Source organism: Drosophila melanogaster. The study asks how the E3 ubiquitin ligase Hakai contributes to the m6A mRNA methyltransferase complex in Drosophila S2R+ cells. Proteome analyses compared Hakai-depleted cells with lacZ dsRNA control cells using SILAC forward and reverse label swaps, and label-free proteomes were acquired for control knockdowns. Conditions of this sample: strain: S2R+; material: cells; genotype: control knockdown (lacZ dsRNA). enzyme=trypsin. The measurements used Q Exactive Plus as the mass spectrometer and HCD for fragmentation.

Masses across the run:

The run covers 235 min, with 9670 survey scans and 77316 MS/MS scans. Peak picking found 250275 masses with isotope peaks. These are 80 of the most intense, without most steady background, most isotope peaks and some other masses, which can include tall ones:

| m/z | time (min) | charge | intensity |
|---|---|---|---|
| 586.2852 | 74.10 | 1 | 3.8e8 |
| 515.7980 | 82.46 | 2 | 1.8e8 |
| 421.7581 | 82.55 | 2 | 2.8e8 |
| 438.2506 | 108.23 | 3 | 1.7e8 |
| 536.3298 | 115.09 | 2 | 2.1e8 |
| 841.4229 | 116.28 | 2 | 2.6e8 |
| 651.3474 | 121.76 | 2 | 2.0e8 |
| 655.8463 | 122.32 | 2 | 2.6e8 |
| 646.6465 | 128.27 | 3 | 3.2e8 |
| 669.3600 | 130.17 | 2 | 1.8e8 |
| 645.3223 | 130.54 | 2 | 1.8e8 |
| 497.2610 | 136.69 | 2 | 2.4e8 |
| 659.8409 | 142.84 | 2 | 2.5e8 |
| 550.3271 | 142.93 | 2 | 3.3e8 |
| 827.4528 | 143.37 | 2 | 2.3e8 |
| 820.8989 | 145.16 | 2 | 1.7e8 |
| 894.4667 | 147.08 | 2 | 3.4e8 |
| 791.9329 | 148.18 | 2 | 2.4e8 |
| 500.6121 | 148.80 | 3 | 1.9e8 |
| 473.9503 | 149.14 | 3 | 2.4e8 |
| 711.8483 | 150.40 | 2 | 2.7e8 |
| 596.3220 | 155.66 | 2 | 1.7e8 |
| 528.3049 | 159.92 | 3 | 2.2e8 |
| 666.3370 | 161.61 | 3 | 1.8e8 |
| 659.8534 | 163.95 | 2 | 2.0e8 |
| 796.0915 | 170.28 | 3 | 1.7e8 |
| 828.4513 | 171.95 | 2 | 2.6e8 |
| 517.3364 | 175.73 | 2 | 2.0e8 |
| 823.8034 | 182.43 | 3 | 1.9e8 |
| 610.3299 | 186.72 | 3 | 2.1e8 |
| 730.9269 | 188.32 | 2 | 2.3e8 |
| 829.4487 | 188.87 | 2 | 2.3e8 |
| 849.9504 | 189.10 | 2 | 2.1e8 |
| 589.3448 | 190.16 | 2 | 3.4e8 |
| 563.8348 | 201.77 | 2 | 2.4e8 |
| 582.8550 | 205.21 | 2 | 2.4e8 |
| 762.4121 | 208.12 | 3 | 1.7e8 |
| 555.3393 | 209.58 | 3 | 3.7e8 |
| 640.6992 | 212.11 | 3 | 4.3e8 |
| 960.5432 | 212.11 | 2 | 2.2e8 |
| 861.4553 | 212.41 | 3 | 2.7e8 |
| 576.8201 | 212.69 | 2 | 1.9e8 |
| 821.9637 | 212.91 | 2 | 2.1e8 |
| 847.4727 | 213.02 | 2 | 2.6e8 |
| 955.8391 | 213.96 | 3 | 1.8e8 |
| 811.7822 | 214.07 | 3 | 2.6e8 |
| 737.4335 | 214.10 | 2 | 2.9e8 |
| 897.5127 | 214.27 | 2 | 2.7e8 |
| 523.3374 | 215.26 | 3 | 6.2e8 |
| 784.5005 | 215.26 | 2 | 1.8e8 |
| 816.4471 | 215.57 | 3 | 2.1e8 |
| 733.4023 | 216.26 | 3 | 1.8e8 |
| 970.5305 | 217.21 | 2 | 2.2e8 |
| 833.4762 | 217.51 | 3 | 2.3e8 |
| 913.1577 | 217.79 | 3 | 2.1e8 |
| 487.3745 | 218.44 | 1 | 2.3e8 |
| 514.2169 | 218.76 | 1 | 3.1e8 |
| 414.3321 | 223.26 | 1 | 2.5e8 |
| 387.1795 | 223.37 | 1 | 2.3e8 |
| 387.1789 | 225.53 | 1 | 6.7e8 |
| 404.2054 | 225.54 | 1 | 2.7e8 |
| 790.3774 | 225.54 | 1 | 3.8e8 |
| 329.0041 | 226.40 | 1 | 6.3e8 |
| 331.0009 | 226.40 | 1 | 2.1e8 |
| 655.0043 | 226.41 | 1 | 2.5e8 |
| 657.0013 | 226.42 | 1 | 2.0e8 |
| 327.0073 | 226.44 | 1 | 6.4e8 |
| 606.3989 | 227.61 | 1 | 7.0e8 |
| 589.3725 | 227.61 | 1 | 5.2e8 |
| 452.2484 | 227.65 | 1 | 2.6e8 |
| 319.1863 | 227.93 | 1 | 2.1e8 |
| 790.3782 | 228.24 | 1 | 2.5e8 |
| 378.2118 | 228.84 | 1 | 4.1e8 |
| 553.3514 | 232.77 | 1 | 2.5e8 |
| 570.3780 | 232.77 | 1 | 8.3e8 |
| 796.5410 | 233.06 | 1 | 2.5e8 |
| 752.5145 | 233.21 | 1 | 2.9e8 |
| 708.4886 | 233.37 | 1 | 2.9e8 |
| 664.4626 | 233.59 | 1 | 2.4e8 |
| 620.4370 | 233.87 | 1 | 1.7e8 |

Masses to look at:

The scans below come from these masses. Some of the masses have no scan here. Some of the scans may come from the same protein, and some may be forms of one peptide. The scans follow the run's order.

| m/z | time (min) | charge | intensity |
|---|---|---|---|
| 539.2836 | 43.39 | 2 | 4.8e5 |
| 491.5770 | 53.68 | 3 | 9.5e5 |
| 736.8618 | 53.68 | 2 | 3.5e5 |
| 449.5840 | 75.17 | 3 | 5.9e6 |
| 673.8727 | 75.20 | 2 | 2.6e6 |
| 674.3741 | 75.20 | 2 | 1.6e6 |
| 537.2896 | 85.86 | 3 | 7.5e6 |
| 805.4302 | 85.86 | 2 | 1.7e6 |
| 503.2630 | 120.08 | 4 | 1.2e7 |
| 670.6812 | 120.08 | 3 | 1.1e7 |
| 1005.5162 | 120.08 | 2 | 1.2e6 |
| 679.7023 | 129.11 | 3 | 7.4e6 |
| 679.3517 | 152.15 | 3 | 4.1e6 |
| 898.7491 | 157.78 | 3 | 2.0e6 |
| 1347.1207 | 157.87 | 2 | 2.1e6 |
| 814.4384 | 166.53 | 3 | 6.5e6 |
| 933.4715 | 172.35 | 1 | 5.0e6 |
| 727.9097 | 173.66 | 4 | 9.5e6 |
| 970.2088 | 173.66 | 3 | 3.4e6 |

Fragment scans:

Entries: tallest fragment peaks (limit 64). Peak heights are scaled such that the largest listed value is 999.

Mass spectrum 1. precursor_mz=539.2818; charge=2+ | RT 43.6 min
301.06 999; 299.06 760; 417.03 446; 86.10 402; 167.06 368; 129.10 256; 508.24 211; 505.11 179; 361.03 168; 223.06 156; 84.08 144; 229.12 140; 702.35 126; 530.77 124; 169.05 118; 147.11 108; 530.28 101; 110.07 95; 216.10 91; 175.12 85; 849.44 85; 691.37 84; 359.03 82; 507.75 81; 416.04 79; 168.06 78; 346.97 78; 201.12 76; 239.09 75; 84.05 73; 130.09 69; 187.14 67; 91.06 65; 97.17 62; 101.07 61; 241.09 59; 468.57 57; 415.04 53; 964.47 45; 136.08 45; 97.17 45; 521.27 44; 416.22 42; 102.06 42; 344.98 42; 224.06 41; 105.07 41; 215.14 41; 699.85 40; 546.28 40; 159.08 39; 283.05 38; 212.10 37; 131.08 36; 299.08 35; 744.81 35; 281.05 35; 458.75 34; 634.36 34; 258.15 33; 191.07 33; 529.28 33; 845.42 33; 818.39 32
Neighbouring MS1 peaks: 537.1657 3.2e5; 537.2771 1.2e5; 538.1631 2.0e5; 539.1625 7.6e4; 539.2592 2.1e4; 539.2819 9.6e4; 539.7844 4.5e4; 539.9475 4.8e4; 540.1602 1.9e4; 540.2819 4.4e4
Top hit: LDSASNTTLR
Estimated probability: 0.65
Runners-up: none in contention
Annotation: 86.10 L/I immonium; 175.12 y1; 201.12 a2; 229.12 b2; 416.22 y8-H2O 2+; 530.28 prec-H2O 2+; 530.77 prec-NH3 2+; 691.37 y6; 849.44 y8; 964.47 y9

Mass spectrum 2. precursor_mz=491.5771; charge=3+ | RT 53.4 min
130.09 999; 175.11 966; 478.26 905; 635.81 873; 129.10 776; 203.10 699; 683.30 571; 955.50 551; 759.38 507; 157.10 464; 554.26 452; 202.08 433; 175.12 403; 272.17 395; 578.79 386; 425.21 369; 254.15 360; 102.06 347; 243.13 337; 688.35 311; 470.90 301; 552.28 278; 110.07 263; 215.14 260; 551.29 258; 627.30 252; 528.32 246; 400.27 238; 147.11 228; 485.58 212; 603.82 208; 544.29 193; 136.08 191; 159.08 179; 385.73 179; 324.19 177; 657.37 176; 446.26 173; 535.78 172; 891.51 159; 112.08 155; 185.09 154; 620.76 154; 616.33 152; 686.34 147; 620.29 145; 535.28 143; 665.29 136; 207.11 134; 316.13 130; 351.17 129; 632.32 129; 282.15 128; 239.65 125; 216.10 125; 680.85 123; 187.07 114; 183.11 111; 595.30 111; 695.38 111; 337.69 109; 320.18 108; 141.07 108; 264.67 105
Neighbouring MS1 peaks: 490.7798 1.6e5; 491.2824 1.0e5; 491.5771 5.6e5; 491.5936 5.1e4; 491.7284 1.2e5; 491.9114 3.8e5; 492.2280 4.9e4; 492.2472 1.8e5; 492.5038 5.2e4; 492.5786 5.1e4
Top hit: TTNSNPVAHSLM(+15.99)GK
Estimated probability: 0.99
Runners-up: none in contention
Annotation: 110.07 H immonium; 129.10 y1-H2O; 130.09 y1-NH3; 147.11 y1; 175.11 a2; 185.09 b2-H2O; 202.08 int NS; 203.10 b2; 216.10 int TN; 316.13 int NSN; 351.17 y3; 446.26 y9-CH4SO 2+; 478.26 y9 2+; 535.28 y10 2+; 535.78 y10 2+ M+1; 551.29 y5; 578.79 y11 2+; 603.82 y12-CH4SO 2+; 627.30 y12-NH3 2+; 635.81 y12 2+; 686.34 y13 2+; 688.35 y6; 695.38 y7-CH4SO; 759.38 y7; 891.51 y9-CH4SO; 955.50 y9

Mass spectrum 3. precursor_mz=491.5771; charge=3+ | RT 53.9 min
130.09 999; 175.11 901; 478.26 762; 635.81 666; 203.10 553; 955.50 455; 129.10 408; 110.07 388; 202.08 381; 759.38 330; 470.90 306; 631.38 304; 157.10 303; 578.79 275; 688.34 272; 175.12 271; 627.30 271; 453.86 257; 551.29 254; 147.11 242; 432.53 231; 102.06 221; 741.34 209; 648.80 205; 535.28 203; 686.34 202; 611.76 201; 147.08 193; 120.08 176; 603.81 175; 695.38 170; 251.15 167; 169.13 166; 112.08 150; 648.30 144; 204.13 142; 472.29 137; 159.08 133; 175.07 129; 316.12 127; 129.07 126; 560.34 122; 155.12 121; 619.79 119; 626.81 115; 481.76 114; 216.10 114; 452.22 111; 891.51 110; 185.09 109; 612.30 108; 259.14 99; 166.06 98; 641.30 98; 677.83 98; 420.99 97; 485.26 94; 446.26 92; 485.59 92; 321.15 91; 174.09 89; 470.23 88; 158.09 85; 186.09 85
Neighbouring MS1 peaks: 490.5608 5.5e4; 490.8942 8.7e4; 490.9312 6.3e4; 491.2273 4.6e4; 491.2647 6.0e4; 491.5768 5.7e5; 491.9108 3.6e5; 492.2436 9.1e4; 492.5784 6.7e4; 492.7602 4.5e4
The same precursor as scan 2 and at about the same time. Recurring here: that scan's y6, y7, y9, y9 2+, y10 2+, y11 2+, y12 2+ and y13 2+.
Top hit: TTNSNPVAHSLM(+15.99)GK
Estimated probability: 0.99
Runners-up: none in contention
Annotation: 110.07 H immonium; 129.10 y1-H2O; 130.09 y1-NH3; 147.11 y1; 174.09 int NS-CO; 175.11 a2; 185.09 b2-H2O; 202.08 int NS; 203.10 b2; 204.13 y2; 216.10 int TN; 316.12 int NSN; 446.26 y9-CH4SO 2+; 478.26 y9 2+; 535.28 y10 2+; 551.29 y5; 578.79 y11 2+; 603.81 y12-CH4SO 2+; 626.81 y12-H2O 2+; 627.30 y12-NH3 2+; 635.81 y12 2+; 677.83 y13-NH3 2+; 686.34 y13 2+; 688.34 y6; 695.38 y7-CH4SO; 759.38 y7; 891.51 y9-CH4SO; 955.50 y9

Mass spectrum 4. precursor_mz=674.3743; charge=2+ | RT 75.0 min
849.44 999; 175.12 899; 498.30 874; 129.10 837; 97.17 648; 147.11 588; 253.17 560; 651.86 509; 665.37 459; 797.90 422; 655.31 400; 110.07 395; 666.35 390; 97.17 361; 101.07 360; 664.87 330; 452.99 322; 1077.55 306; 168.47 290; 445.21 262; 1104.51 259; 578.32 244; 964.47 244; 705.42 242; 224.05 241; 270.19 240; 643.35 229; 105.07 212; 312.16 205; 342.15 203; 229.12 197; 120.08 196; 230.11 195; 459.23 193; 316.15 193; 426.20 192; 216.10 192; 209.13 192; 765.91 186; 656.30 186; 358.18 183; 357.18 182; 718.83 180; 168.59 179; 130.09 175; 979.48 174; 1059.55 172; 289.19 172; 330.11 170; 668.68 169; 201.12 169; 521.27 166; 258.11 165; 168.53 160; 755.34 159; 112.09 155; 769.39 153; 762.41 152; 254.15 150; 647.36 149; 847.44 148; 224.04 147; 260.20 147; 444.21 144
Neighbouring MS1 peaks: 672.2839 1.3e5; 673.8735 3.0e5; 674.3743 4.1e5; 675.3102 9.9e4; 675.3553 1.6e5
Top hit: IRLDSASNTTLR with an M+1 precursor
Estimated probability: 0.99
Runners-up: none in contention
Annotation: 112.09 R-NH3 immonium; 175.12 y1; 253.17 b2-NH3; 270.19 b2; 316.15 int LDS; 498.30 b4; 521.27 b10-H2O 2+; 664.87 prec-H2O 2+; 665.37 prec-H2O 2+ M+1; 762.41 y7; 849.44 y8; 964.47 y9; 1059.55 b10; 1077.55 y10

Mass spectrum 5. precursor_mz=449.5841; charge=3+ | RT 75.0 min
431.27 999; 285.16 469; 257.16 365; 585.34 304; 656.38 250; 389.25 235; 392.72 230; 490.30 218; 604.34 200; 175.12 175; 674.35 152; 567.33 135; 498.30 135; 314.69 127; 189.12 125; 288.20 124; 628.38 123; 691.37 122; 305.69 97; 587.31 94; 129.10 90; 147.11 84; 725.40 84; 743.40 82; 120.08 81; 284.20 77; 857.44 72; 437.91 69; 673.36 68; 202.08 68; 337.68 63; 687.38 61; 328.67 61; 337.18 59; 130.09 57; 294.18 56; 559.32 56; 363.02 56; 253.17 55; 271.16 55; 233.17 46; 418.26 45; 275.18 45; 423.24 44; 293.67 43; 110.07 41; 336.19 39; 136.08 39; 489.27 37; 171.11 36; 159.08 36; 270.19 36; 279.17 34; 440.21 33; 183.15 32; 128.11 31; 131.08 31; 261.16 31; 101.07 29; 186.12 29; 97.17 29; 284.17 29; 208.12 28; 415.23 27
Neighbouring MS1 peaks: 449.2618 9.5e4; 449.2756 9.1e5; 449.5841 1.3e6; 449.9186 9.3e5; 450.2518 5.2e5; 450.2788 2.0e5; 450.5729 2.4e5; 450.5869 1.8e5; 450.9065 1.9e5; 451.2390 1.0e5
Top hit: IRLDSASNTTLR
Estimated probability: 0.99
Runners-up: none in contention
Annotation: 131.08 int SA-CO; 159.08 int SA; 175.12 y1; 186.12 y3-H2O 2+; 202.08 int SN; 253.17 b2-NH3; 270.19 b2; 284.17 b5-H2O 2+; 288.20 y2; 293.67 y5-H2O 2+; 337.18 y6-H2O 2+; 337.68 y6-NH3 2+; 389.25 y3; 490.30 y4; 498.30 b4; 567.33 b5-H2O; 585.34 b5; 587.31 y5-NH3; 604.34 y5; 628.38 a6; 656.38 b6; 673.36 y6-H2O; 674.35 y6-NH3; 691.37 y6; 725.40 b7-H2O; 743.40 b7; 857.44 b8

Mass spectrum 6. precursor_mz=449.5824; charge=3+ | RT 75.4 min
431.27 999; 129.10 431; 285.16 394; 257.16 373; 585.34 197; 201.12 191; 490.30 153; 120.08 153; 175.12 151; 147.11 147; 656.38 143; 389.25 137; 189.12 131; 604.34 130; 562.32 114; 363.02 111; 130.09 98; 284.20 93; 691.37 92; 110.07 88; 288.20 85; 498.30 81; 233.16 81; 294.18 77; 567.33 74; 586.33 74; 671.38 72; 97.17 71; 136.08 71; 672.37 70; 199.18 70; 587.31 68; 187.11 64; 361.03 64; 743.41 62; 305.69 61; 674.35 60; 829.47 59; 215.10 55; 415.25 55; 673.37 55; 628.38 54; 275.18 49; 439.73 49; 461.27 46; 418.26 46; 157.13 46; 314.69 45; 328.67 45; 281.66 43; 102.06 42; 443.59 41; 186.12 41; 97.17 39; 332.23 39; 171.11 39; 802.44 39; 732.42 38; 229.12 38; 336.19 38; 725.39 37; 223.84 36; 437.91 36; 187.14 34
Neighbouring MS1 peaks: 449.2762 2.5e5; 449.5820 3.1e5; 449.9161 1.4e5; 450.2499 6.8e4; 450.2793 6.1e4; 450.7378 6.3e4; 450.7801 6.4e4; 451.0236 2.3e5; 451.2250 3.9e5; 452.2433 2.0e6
The same precursor as scan 5 and at about the same time. The peaks in common include that scan's b6, b7, y1, y2, y3, y4, y5 and y6.
Top hit: IRLDSASNTTLR
Estimated probability: 0.99
Runners-up: none in contention
Annotation: 175.12 y1; 186.12 y3-H2O 2+; 288.20 y2; 389.25 y3; 490.30 y4; 498.30 b4; 567.33 b5-H2O; 585.34 b5; 586.33 y5-H2O; 587.31 y5-NH3; 604.34 y5; 628.38 a6; 656.38 b6; 673.37 y6-H2O; 674.35 y6-NH3; 691.37 y6; 725.39 b7-H2O; 743.41 b7

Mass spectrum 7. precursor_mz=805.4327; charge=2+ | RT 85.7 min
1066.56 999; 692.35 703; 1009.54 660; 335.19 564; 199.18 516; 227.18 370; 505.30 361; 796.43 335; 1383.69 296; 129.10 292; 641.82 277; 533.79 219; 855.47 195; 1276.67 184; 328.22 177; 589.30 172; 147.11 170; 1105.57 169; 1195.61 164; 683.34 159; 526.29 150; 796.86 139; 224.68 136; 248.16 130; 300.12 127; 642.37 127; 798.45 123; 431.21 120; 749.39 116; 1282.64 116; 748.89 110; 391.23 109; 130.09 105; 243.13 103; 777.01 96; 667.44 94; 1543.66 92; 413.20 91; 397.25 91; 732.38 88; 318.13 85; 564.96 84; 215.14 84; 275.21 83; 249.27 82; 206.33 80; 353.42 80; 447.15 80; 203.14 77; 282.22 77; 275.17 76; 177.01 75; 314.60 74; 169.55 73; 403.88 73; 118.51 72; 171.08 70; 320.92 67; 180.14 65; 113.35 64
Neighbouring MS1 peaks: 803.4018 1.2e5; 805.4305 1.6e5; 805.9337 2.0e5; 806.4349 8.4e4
Top hit: LLTSEGPGGGVHGISTK
Estimated probability: 0.99
Runners-up: none in contention
Annotation: 129.10 y1-H2O; 130.09 y1-NH3; 147.11 y1; 199.18 a2; 215.14 int LT; 227.18 b2; 248.16 y2; 300.12 int TSE-H2O; 318.13 int TSE; 328.22 b3; 335.19 y3; 397.25 b4-H2O; 431.21 int LTSE; 505.30 y5; 526.29 b5-H2O; 533.79 y12 2+; 589.30 y13-H2O 2+; 641.82 y14 2+; 683.34 y15-H2O 2+; 692.35 y15 2+; 732.38 b16 2+; 748.89 y16 2+; 749.39 y16 2+ M+1; 796.43 prec-H2O 2+; 798.45 y8; 855.47 y9; 1009.54 y11; 1066.56 y12; 1105.57 b12; 1195.61 y13; 1282.64 y14; 1383.69 y15

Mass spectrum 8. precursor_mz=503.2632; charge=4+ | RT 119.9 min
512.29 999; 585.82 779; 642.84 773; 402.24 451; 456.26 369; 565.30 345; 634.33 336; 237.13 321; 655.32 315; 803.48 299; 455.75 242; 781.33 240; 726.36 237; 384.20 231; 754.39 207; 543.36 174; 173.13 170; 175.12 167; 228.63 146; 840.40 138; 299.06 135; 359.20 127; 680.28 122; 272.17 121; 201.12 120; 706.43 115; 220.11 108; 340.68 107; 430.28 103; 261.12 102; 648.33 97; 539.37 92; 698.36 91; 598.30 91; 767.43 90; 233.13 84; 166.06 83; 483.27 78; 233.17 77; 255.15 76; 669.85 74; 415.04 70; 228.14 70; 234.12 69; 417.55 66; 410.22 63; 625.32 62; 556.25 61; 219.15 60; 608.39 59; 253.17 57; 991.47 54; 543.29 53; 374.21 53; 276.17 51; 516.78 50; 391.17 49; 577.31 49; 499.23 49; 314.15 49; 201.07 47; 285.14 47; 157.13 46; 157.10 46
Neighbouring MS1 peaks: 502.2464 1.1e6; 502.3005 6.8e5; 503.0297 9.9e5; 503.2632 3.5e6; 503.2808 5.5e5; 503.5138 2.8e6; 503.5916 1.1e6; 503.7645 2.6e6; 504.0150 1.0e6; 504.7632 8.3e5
Top hit: VHFVDGANFLRPNSPSPR
Estimated probability: 0.99
Runners-up: none in contention
Annotation: 175.12 y1; 228.63 y4 2+; 237.13 b2; 255.15 y2-NH3; 272.17 y2; 285.14 int HF; 359.20 y3; 384.20 b3; 455.75 y8 2+; 456.26 y4; 483.27 b4; 499.23 int HFVD; 512.29 y9 2+; 543.29 y5; 577.31 y10-NH3 2+; 585.82 y10 2+; 598.30 b5; 634.33 y11-NH3 2+; 642.84 y11 2+; 655.32 b6; 669.85 y12-NH3 2+; 698.36 y13-NH3 2+; 726.36 b7; 754.39 y7; 840.40 b8

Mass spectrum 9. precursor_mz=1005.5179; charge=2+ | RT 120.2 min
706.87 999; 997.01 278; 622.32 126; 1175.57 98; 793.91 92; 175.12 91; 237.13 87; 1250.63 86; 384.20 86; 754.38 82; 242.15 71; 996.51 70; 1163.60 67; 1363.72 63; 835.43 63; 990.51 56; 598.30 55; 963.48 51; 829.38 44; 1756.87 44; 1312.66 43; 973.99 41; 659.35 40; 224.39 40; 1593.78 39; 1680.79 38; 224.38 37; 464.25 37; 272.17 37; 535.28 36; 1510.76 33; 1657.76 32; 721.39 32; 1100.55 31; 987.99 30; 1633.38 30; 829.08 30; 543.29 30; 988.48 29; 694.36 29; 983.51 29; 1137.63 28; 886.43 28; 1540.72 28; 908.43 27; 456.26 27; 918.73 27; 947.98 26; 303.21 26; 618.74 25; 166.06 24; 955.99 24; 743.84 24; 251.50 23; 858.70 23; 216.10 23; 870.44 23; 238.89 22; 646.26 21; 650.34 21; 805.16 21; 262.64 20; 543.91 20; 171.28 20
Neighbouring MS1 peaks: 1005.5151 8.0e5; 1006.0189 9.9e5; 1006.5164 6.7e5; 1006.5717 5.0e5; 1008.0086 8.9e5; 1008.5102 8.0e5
Same neutral mass as scan 8, in a different charge state and at about the same time. The peaks in common include scan 8's b2, b3, b5, y1, y2, y4, y5 and y7.
Top hit: VHFVDGANFLRPNSPSPR
Estimated probability: 0.99
Runners-up: none in contention
Annotation: 175.12 y1; 237.13 b2; 272.17 y2; 384.20 b3; 456.26 y4; 543.29 y5; 598.30 b5; 706.87 y13 2+; 754.38 y7; 955.99 y17 2+; 996.51 prec-H2O 2+; 997.01 prec-NH3 2+; 1100.55 b10; 1756.87 y16-NH3

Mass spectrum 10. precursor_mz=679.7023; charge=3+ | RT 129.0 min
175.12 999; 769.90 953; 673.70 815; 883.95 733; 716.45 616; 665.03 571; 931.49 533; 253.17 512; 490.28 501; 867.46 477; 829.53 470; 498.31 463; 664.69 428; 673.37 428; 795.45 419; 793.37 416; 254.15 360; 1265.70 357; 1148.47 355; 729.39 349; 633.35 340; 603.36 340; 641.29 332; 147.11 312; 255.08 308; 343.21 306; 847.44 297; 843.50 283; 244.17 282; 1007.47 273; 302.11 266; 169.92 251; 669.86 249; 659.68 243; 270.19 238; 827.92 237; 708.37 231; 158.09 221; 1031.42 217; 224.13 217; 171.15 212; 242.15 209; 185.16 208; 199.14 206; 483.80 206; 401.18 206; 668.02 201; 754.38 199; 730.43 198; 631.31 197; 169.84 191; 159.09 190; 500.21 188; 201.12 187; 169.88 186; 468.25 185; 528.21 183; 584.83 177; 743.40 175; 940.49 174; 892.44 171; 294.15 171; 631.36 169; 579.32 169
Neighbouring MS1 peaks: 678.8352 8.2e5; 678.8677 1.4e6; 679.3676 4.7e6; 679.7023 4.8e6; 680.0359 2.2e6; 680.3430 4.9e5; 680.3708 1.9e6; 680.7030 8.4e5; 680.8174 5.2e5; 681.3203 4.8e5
Top hit: IRLDSASNTTLREYLQR with an M+1 precursor
Estimated probability: 0.90
Runners-up: none in contention
Annotation: 158.09 y1-NH3; 175.12 y1; 253.17 b2-NH3; 270.19 b2; 498.31 b4; 579.32 y4; 673.37 prec-H2O 3+; 673.70 prec-NH3 3+; 708.37 y5; 729.39 b13 2+; 743.40 b7; 769.90 y13 2+; 847.44 y6-NH3; 867.46 b15 2+; 883.95 y15 2+; 931.49 b16 2+

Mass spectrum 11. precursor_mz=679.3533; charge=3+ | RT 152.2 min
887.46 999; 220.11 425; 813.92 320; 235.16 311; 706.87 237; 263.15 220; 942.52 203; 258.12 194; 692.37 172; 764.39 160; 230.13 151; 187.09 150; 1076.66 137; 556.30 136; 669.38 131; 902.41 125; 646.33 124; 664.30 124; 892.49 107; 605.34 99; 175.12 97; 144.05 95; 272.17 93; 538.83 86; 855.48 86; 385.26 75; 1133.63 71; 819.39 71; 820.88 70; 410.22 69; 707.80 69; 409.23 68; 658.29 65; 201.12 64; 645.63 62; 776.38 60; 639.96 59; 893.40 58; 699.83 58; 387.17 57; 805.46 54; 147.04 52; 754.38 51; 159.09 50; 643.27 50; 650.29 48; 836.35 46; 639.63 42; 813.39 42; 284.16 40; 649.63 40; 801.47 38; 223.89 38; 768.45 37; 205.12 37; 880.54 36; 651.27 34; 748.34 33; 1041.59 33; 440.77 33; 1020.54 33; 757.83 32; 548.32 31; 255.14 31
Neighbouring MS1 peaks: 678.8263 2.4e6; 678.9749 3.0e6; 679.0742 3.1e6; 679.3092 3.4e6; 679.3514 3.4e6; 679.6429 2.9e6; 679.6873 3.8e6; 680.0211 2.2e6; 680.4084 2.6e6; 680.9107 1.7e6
Top hit: (+26.02)-VHFVDGANFLRPNSPSPR
Estimated probability: 0.35
Runners-up: none in contention
Annotation: 175.12 y1; 235.16 a2; 255.14 b4 2+; 263.15 b2; 272.17 y2; 410.22 b3; 706.87 y13 2+; 754.38 y7; 764.39 y14 2+; 813.92 y15 2+; 887.46 y16 2+

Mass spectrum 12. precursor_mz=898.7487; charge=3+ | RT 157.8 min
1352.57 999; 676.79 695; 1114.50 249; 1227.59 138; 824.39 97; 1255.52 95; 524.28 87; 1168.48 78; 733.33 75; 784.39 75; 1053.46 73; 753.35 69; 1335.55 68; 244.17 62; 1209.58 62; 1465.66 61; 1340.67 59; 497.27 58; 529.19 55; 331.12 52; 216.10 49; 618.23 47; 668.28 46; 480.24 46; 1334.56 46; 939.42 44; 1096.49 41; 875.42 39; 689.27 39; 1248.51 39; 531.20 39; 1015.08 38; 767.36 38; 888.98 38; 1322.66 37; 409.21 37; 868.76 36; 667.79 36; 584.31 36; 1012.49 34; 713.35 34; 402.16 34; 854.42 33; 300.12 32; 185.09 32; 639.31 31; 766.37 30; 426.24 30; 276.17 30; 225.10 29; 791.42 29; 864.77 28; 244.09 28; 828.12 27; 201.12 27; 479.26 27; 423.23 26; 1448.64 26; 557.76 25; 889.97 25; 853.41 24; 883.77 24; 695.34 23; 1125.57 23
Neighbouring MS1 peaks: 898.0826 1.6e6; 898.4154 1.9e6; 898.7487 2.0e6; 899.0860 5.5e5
Top hit: QSPLASEASQDLLPSDNDANDTFTR with an M+2 precursor
Estimated probability: 0.99
Runners-up: none in contention
Annotation: 185.09 int SP; 216.10 b2; 244.09 int QD; 276.17 y2; 300.12 int PSD; 331.12 int SQD; 402.16 int ASQD; 409.21 b4-NH3; 423.23 y3; 426.24 b4; 479.26 b5-H2O; 480.24 b5-NH3; 497.27 b5; 524.28 y4; 529.19 int PSDND; 584.31 b6; 639.31 y5; 667.79 y12-H2O 2+; 668.28 y12-NH3 2+; 676.79 y12 2+; 695.34 b7-H2O; 713.35 b7; 733.33 y13 2+; 753.35 y6; 766.37 b8-H2O; 767.36 b8-NH3; 784.39 b8; 824.39 y7; 853.41 b9-H2O; 939.42 y8; 1053.46 y9; 1096.49 b11-H2O; 1114.50 b11; 1168.48 y10; 1209.58 b12-H2O; 1227.59 b12; 1255.52 y11; 1322.66 b13-H2O; 1334.56 y12-H2O; 1335.55 y12-NH3; 1340.67 b13; 1352.57 y12; 1448.64 y13-NH3; 1465.66 y13

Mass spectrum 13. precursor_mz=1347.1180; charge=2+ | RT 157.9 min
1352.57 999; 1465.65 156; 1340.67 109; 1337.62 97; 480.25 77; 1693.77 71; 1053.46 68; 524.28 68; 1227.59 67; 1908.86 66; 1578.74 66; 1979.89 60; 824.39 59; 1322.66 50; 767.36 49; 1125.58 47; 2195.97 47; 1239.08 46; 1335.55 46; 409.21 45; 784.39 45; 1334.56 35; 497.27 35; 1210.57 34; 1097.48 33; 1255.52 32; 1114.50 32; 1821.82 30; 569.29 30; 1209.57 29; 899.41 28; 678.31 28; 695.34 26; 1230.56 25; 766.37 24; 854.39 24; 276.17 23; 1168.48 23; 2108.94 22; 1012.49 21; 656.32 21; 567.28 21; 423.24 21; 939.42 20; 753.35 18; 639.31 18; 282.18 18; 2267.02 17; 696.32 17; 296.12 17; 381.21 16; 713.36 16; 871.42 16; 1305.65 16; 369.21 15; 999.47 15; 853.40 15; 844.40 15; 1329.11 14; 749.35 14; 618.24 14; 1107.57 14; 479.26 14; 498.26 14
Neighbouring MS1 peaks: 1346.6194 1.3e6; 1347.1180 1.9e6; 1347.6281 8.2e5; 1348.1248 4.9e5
Top hit: QSPLASEASQDLLPSDNDANDTFTR with an M+1 precursor
Estimated probability: 0.99
Runners-up: none in contention
Annotation: 276.17 y2; 282.18 int PLA; 296.12 b3-NH3; 369.21 int SPLA; 409.21 b4-NH3; 423.24 y3; 479.26 b5-H2O; 480.25 b5-NH3; 497.27 b5; 498.26 int PLASE; 524.28 y4; 567.28 b6-NH3; 569.29 int PLASEA; 639.31 y5; 695.34 b7-H2O; 696.32 b7-NH3; 753.35 y6; 766.37 b8-H2O; 767.36 b8-NH3; 784.39 b8; 824.39 y7; 853.40 b9-H2O; 854.39 b9-NH3; 871.42 b9; 939.42 y8; 999.47 b10; 1053.46 y9; 1097.48 b11-NH3; 1114.50 b11; 1168.48 y10; 1209.57 b12-H2O; 1210.57 b12-NH3; 1227.59 b12; 1230.56 y23-NH3 2+; 1239.08 y23 2+; 1255.52 y11; 1322.66 b13-H2O; 1334.56 y12-H2O; 1335.55 y12-NH3; 1337.62 prec-H2O 2+; 1340.67 b13; 1352.57 y12; 1465.65 y13; 1578.74 y14; 1693.77 y15; 1821.82 y16; 1908.86 y17; 1979.89 y18; 2108.94 y19; 2195.97 y20; 2267.02 y21

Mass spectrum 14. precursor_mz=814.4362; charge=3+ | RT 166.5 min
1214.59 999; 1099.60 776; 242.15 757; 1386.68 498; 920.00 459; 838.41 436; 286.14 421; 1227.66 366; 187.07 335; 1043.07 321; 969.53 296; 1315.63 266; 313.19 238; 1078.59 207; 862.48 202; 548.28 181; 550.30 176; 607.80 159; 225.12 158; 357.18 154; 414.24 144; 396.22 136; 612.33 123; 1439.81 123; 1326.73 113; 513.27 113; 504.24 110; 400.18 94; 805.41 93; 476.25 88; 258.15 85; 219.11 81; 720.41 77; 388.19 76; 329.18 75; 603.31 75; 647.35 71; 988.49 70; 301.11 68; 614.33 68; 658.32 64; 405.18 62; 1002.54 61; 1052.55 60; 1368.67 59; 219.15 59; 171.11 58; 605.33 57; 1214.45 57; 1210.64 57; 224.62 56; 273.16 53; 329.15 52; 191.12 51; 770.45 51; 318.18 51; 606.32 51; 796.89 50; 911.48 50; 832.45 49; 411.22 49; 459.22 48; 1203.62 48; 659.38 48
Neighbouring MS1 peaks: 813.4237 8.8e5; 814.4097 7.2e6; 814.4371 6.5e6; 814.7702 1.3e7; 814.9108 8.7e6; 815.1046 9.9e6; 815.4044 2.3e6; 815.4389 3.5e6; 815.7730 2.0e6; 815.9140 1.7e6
Top hit: GEVAFVDGQVLVQPGFGQNVRPK
Estimated probability: 0.99
Runners-up: none in contention
Annotation: 171.11 int VA; 187.07 b2; 191.12 int AF-CO; 219.11 int AF; 258.15 a3; 286.14 b3; 301.11 int DGQ; 318.18 int VAF; 329.18 a4; 357.18 b4; 400.18 int VDGQ; 476.25 a5; 504.24 b5; 550.30 y10 2+; 603.31 b6; 614.33 y11 2+; 720.41 y13 2+; 862.48 y16 2+; 911.48 y17-NH3 2+; 920.00 y17 2+; 969.53 y18 2+; 1002.54 y9; 1043.07 y19 2+; 1078.59 y20 2+; 1099.60 y10; 1210.64 y11-NH3; 1227.66 y11; 1326.73 y12; 1439.81 y13

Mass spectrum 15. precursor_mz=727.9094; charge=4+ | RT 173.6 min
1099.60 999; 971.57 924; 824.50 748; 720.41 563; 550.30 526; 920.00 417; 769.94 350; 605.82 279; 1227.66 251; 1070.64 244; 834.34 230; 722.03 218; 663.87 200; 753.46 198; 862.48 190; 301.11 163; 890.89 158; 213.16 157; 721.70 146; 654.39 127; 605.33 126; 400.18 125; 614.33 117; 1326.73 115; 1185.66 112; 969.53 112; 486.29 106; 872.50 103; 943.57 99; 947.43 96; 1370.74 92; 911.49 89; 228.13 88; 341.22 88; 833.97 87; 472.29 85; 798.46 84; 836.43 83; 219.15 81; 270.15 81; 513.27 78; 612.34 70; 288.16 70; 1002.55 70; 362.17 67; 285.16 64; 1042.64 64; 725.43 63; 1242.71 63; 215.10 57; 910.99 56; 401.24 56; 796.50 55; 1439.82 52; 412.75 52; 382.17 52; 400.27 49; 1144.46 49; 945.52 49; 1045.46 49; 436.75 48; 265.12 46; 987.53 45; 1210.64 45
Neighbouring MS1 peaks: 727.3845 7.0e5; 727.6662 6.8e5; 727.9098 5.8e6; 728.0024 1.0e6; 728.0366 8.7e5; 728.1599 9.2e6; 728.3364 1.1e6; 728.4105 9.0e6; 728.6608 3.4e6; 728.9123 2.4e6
Against scan 14, the neutral mass is about 467.32 Da heavier. Shared peaks include scan 14's y11, y11 2+, y12, y13, y13 2+, y16 2+, y17 2+ and y18 2+. Shifted by that mass: scan 14's b2 to 654.39 (b6 here), b3 to 753.46 (b7 here), b4 to 824.50 (b8 here), b5 to 971.57 (b9 here), b6 to 1070.64 (b10 here).
Top hit: VVLRGEVAFVDGQVLVQPGFGQNVRPK
Estimated probability: 0.99
Runners-up: none in contention
Annotation: 213.16 int VL; 215.10 int VD; 228.13 int QV; 285.16 int GQV; 301.11 int DGQ; 341.22 int QVL; 362.17 int FVD; 400.18 int VDGQ; 400.27 y3; 412.75 b8 2+; 486.29 b9 2+; 550.30 y10 2+; 605.82 y11-NH3 2+; 614.33 y11 2+; 654.39 b6; 663.87 y12 2+; 720.41 y13 2+; 753.46 b7; 769.94 y14 2+; 796.50 a8; 798.46 y7; 824.50 b8; 833.97 y15 2+; 862.48 y16 2+; 910.99 y17-H2O 2+; 911.49 y17-NH3 2+; 920.00 y17 2+; 943.57 a9; 945.52 y8; 969.53 y18 2+; 971.57 b9; 1002.55 y9; 1042.64 a10; 1070.64 b10; 1099.60 y10; 1185.66 b11; 1210.64 y11-NH3; 1227.66 y11; 1326.73 y12; 1370.74 b13; 1439.82 y13

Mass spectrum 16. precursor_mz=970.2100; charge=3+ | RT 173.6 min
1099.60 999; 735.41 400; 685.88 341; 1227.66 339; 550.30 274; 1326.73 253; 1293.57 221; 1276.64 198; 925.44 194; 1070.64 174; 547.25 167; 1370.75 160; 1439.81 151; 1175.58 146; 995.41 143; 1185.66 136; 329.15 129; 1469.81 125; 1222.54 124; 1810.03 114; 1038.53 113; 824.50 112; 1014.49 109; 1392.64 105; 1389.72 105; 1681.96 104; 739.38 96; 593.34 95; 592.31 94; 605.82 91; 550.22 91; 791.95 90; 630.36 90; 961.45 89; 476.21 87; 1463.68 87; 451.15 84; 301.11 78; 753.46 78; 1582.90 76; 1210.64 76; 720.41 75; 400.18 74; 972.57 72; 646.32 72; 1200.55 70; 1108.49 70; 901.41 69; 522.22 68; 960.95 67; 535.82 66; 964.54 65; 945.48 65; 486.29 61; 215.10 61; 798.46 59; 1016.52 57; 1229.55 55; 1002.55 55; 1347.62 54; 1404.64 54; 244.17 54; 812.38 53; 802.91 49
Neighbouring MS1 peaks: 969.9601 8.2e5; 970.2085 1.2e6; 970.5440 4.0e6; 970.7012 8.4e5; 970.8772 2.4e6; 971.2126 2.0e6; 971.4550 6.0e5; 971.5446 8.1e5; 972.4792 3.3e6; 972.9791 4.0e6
The same neutral mass as scan 15, at another charge and at about the same time. Recurring here: scan 15's y7, y9, y10, y10 2+, y11, y12, y13 and y13 2+.
Top hit: VVLRGEVAFVDGQVLVQPGFGQNVRPK
Estimated probability: 0.99
Runners-up: none in contention
Annotation: 215.10 int VD; 244.17 y2; 301.11 int DGQ; 400.18 int VDGQ; 486.29 b9 2+; 535.82 b10 2+; 550.30 y10 2+; 593.34 b11 2+; 605.82 y11-NH3 2+; 685.88 b13 2+; 720.41 y13 2+; 735.41 b14 2+; 753.46 b7; 791.95 b15 2+; 798.46 y7; 824.50 b8; 964.54 prec-NH3 3+; 1002.55 y9; 1070.64 b10; 1099.60 y10; 1185.66 b11; 1210.64 y11-NH3; 1227.66 y11; 1326.73 y12; 1370.75 b13; 1439.81 y13; 1469.81 b14; 1582.90 b15; 1681.96 b16; 1810.03 b17

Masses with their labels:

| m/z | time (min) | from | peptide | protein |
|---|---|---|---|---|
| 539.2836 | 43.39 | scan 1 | LDSASNTTLR (uncertain) | r, if the peptide is right |
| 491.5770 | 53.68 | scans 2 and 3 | TTNSNPVAHSLM(+15.99)GK | r |
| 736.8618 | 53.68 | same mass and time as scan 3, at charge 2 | TTNSNPVAHSLM(+15.99)GK | r |
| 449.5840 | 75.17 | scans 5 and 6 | IRLDSASNTTLR | r |
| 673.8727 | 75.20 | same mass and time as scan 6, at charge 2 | IRLDSASNTTLR | r |
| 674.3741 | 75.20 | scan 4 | IRLDSASNTTLR with an M+1 precursor | r |
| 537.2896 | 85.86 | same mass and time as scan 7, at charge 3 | LLTSEGPGGGVHGISTK | r |
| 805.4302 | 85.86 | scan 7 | LLTSEGPGGGVHGISTK | r |
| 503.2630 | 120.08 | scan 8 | VHFVDGANFLRPNSPSPR | r |
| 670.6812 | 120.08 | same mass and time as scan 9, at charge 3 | VHFVDGANFLRPNSPSPR | r |
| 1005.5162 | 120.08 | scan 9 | VHFVDGANFLRPNSPSPR | r |
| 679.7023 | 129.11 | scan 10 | IRLDSASNTTLREYLQR with an M+1 precursor | r |
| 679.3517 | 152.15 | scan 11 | (+26.02)-VHFVDGANFLRPNSPSPR (only a guess) | r, if the peptide is right |
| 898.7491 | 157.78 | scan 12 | QSPLASEASQDLLPSDNDANDTFTR with an M+2 precursor | r |
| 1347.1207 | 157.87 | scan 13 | QSPLASEASQDLLPSDNDANDTFTR with an M+1 precursor | r |
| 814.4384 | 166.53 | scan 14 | GEVAFVDGQVLVQPGFGQNVRPK | r |
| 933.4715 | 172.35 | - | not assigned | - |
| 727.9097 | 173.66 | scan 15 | VVLRGEVAFVDGQVLVQPGFGQNVRPK | r |
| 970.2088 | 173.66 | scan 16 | VVLRGEVAFVDGQVLVQPGFGQNVRPK | r |

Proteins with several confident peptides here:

- Scans 2, 3, 4, 5, 6, 7, 8, 9, 10, 12, 13, 14, 15 and 16: 8 peptides of Multifunctional protein r (r, P05990). These scans cover residues 1801-1918 of its 2224 residues. Scans 1 and 11 may belong here too.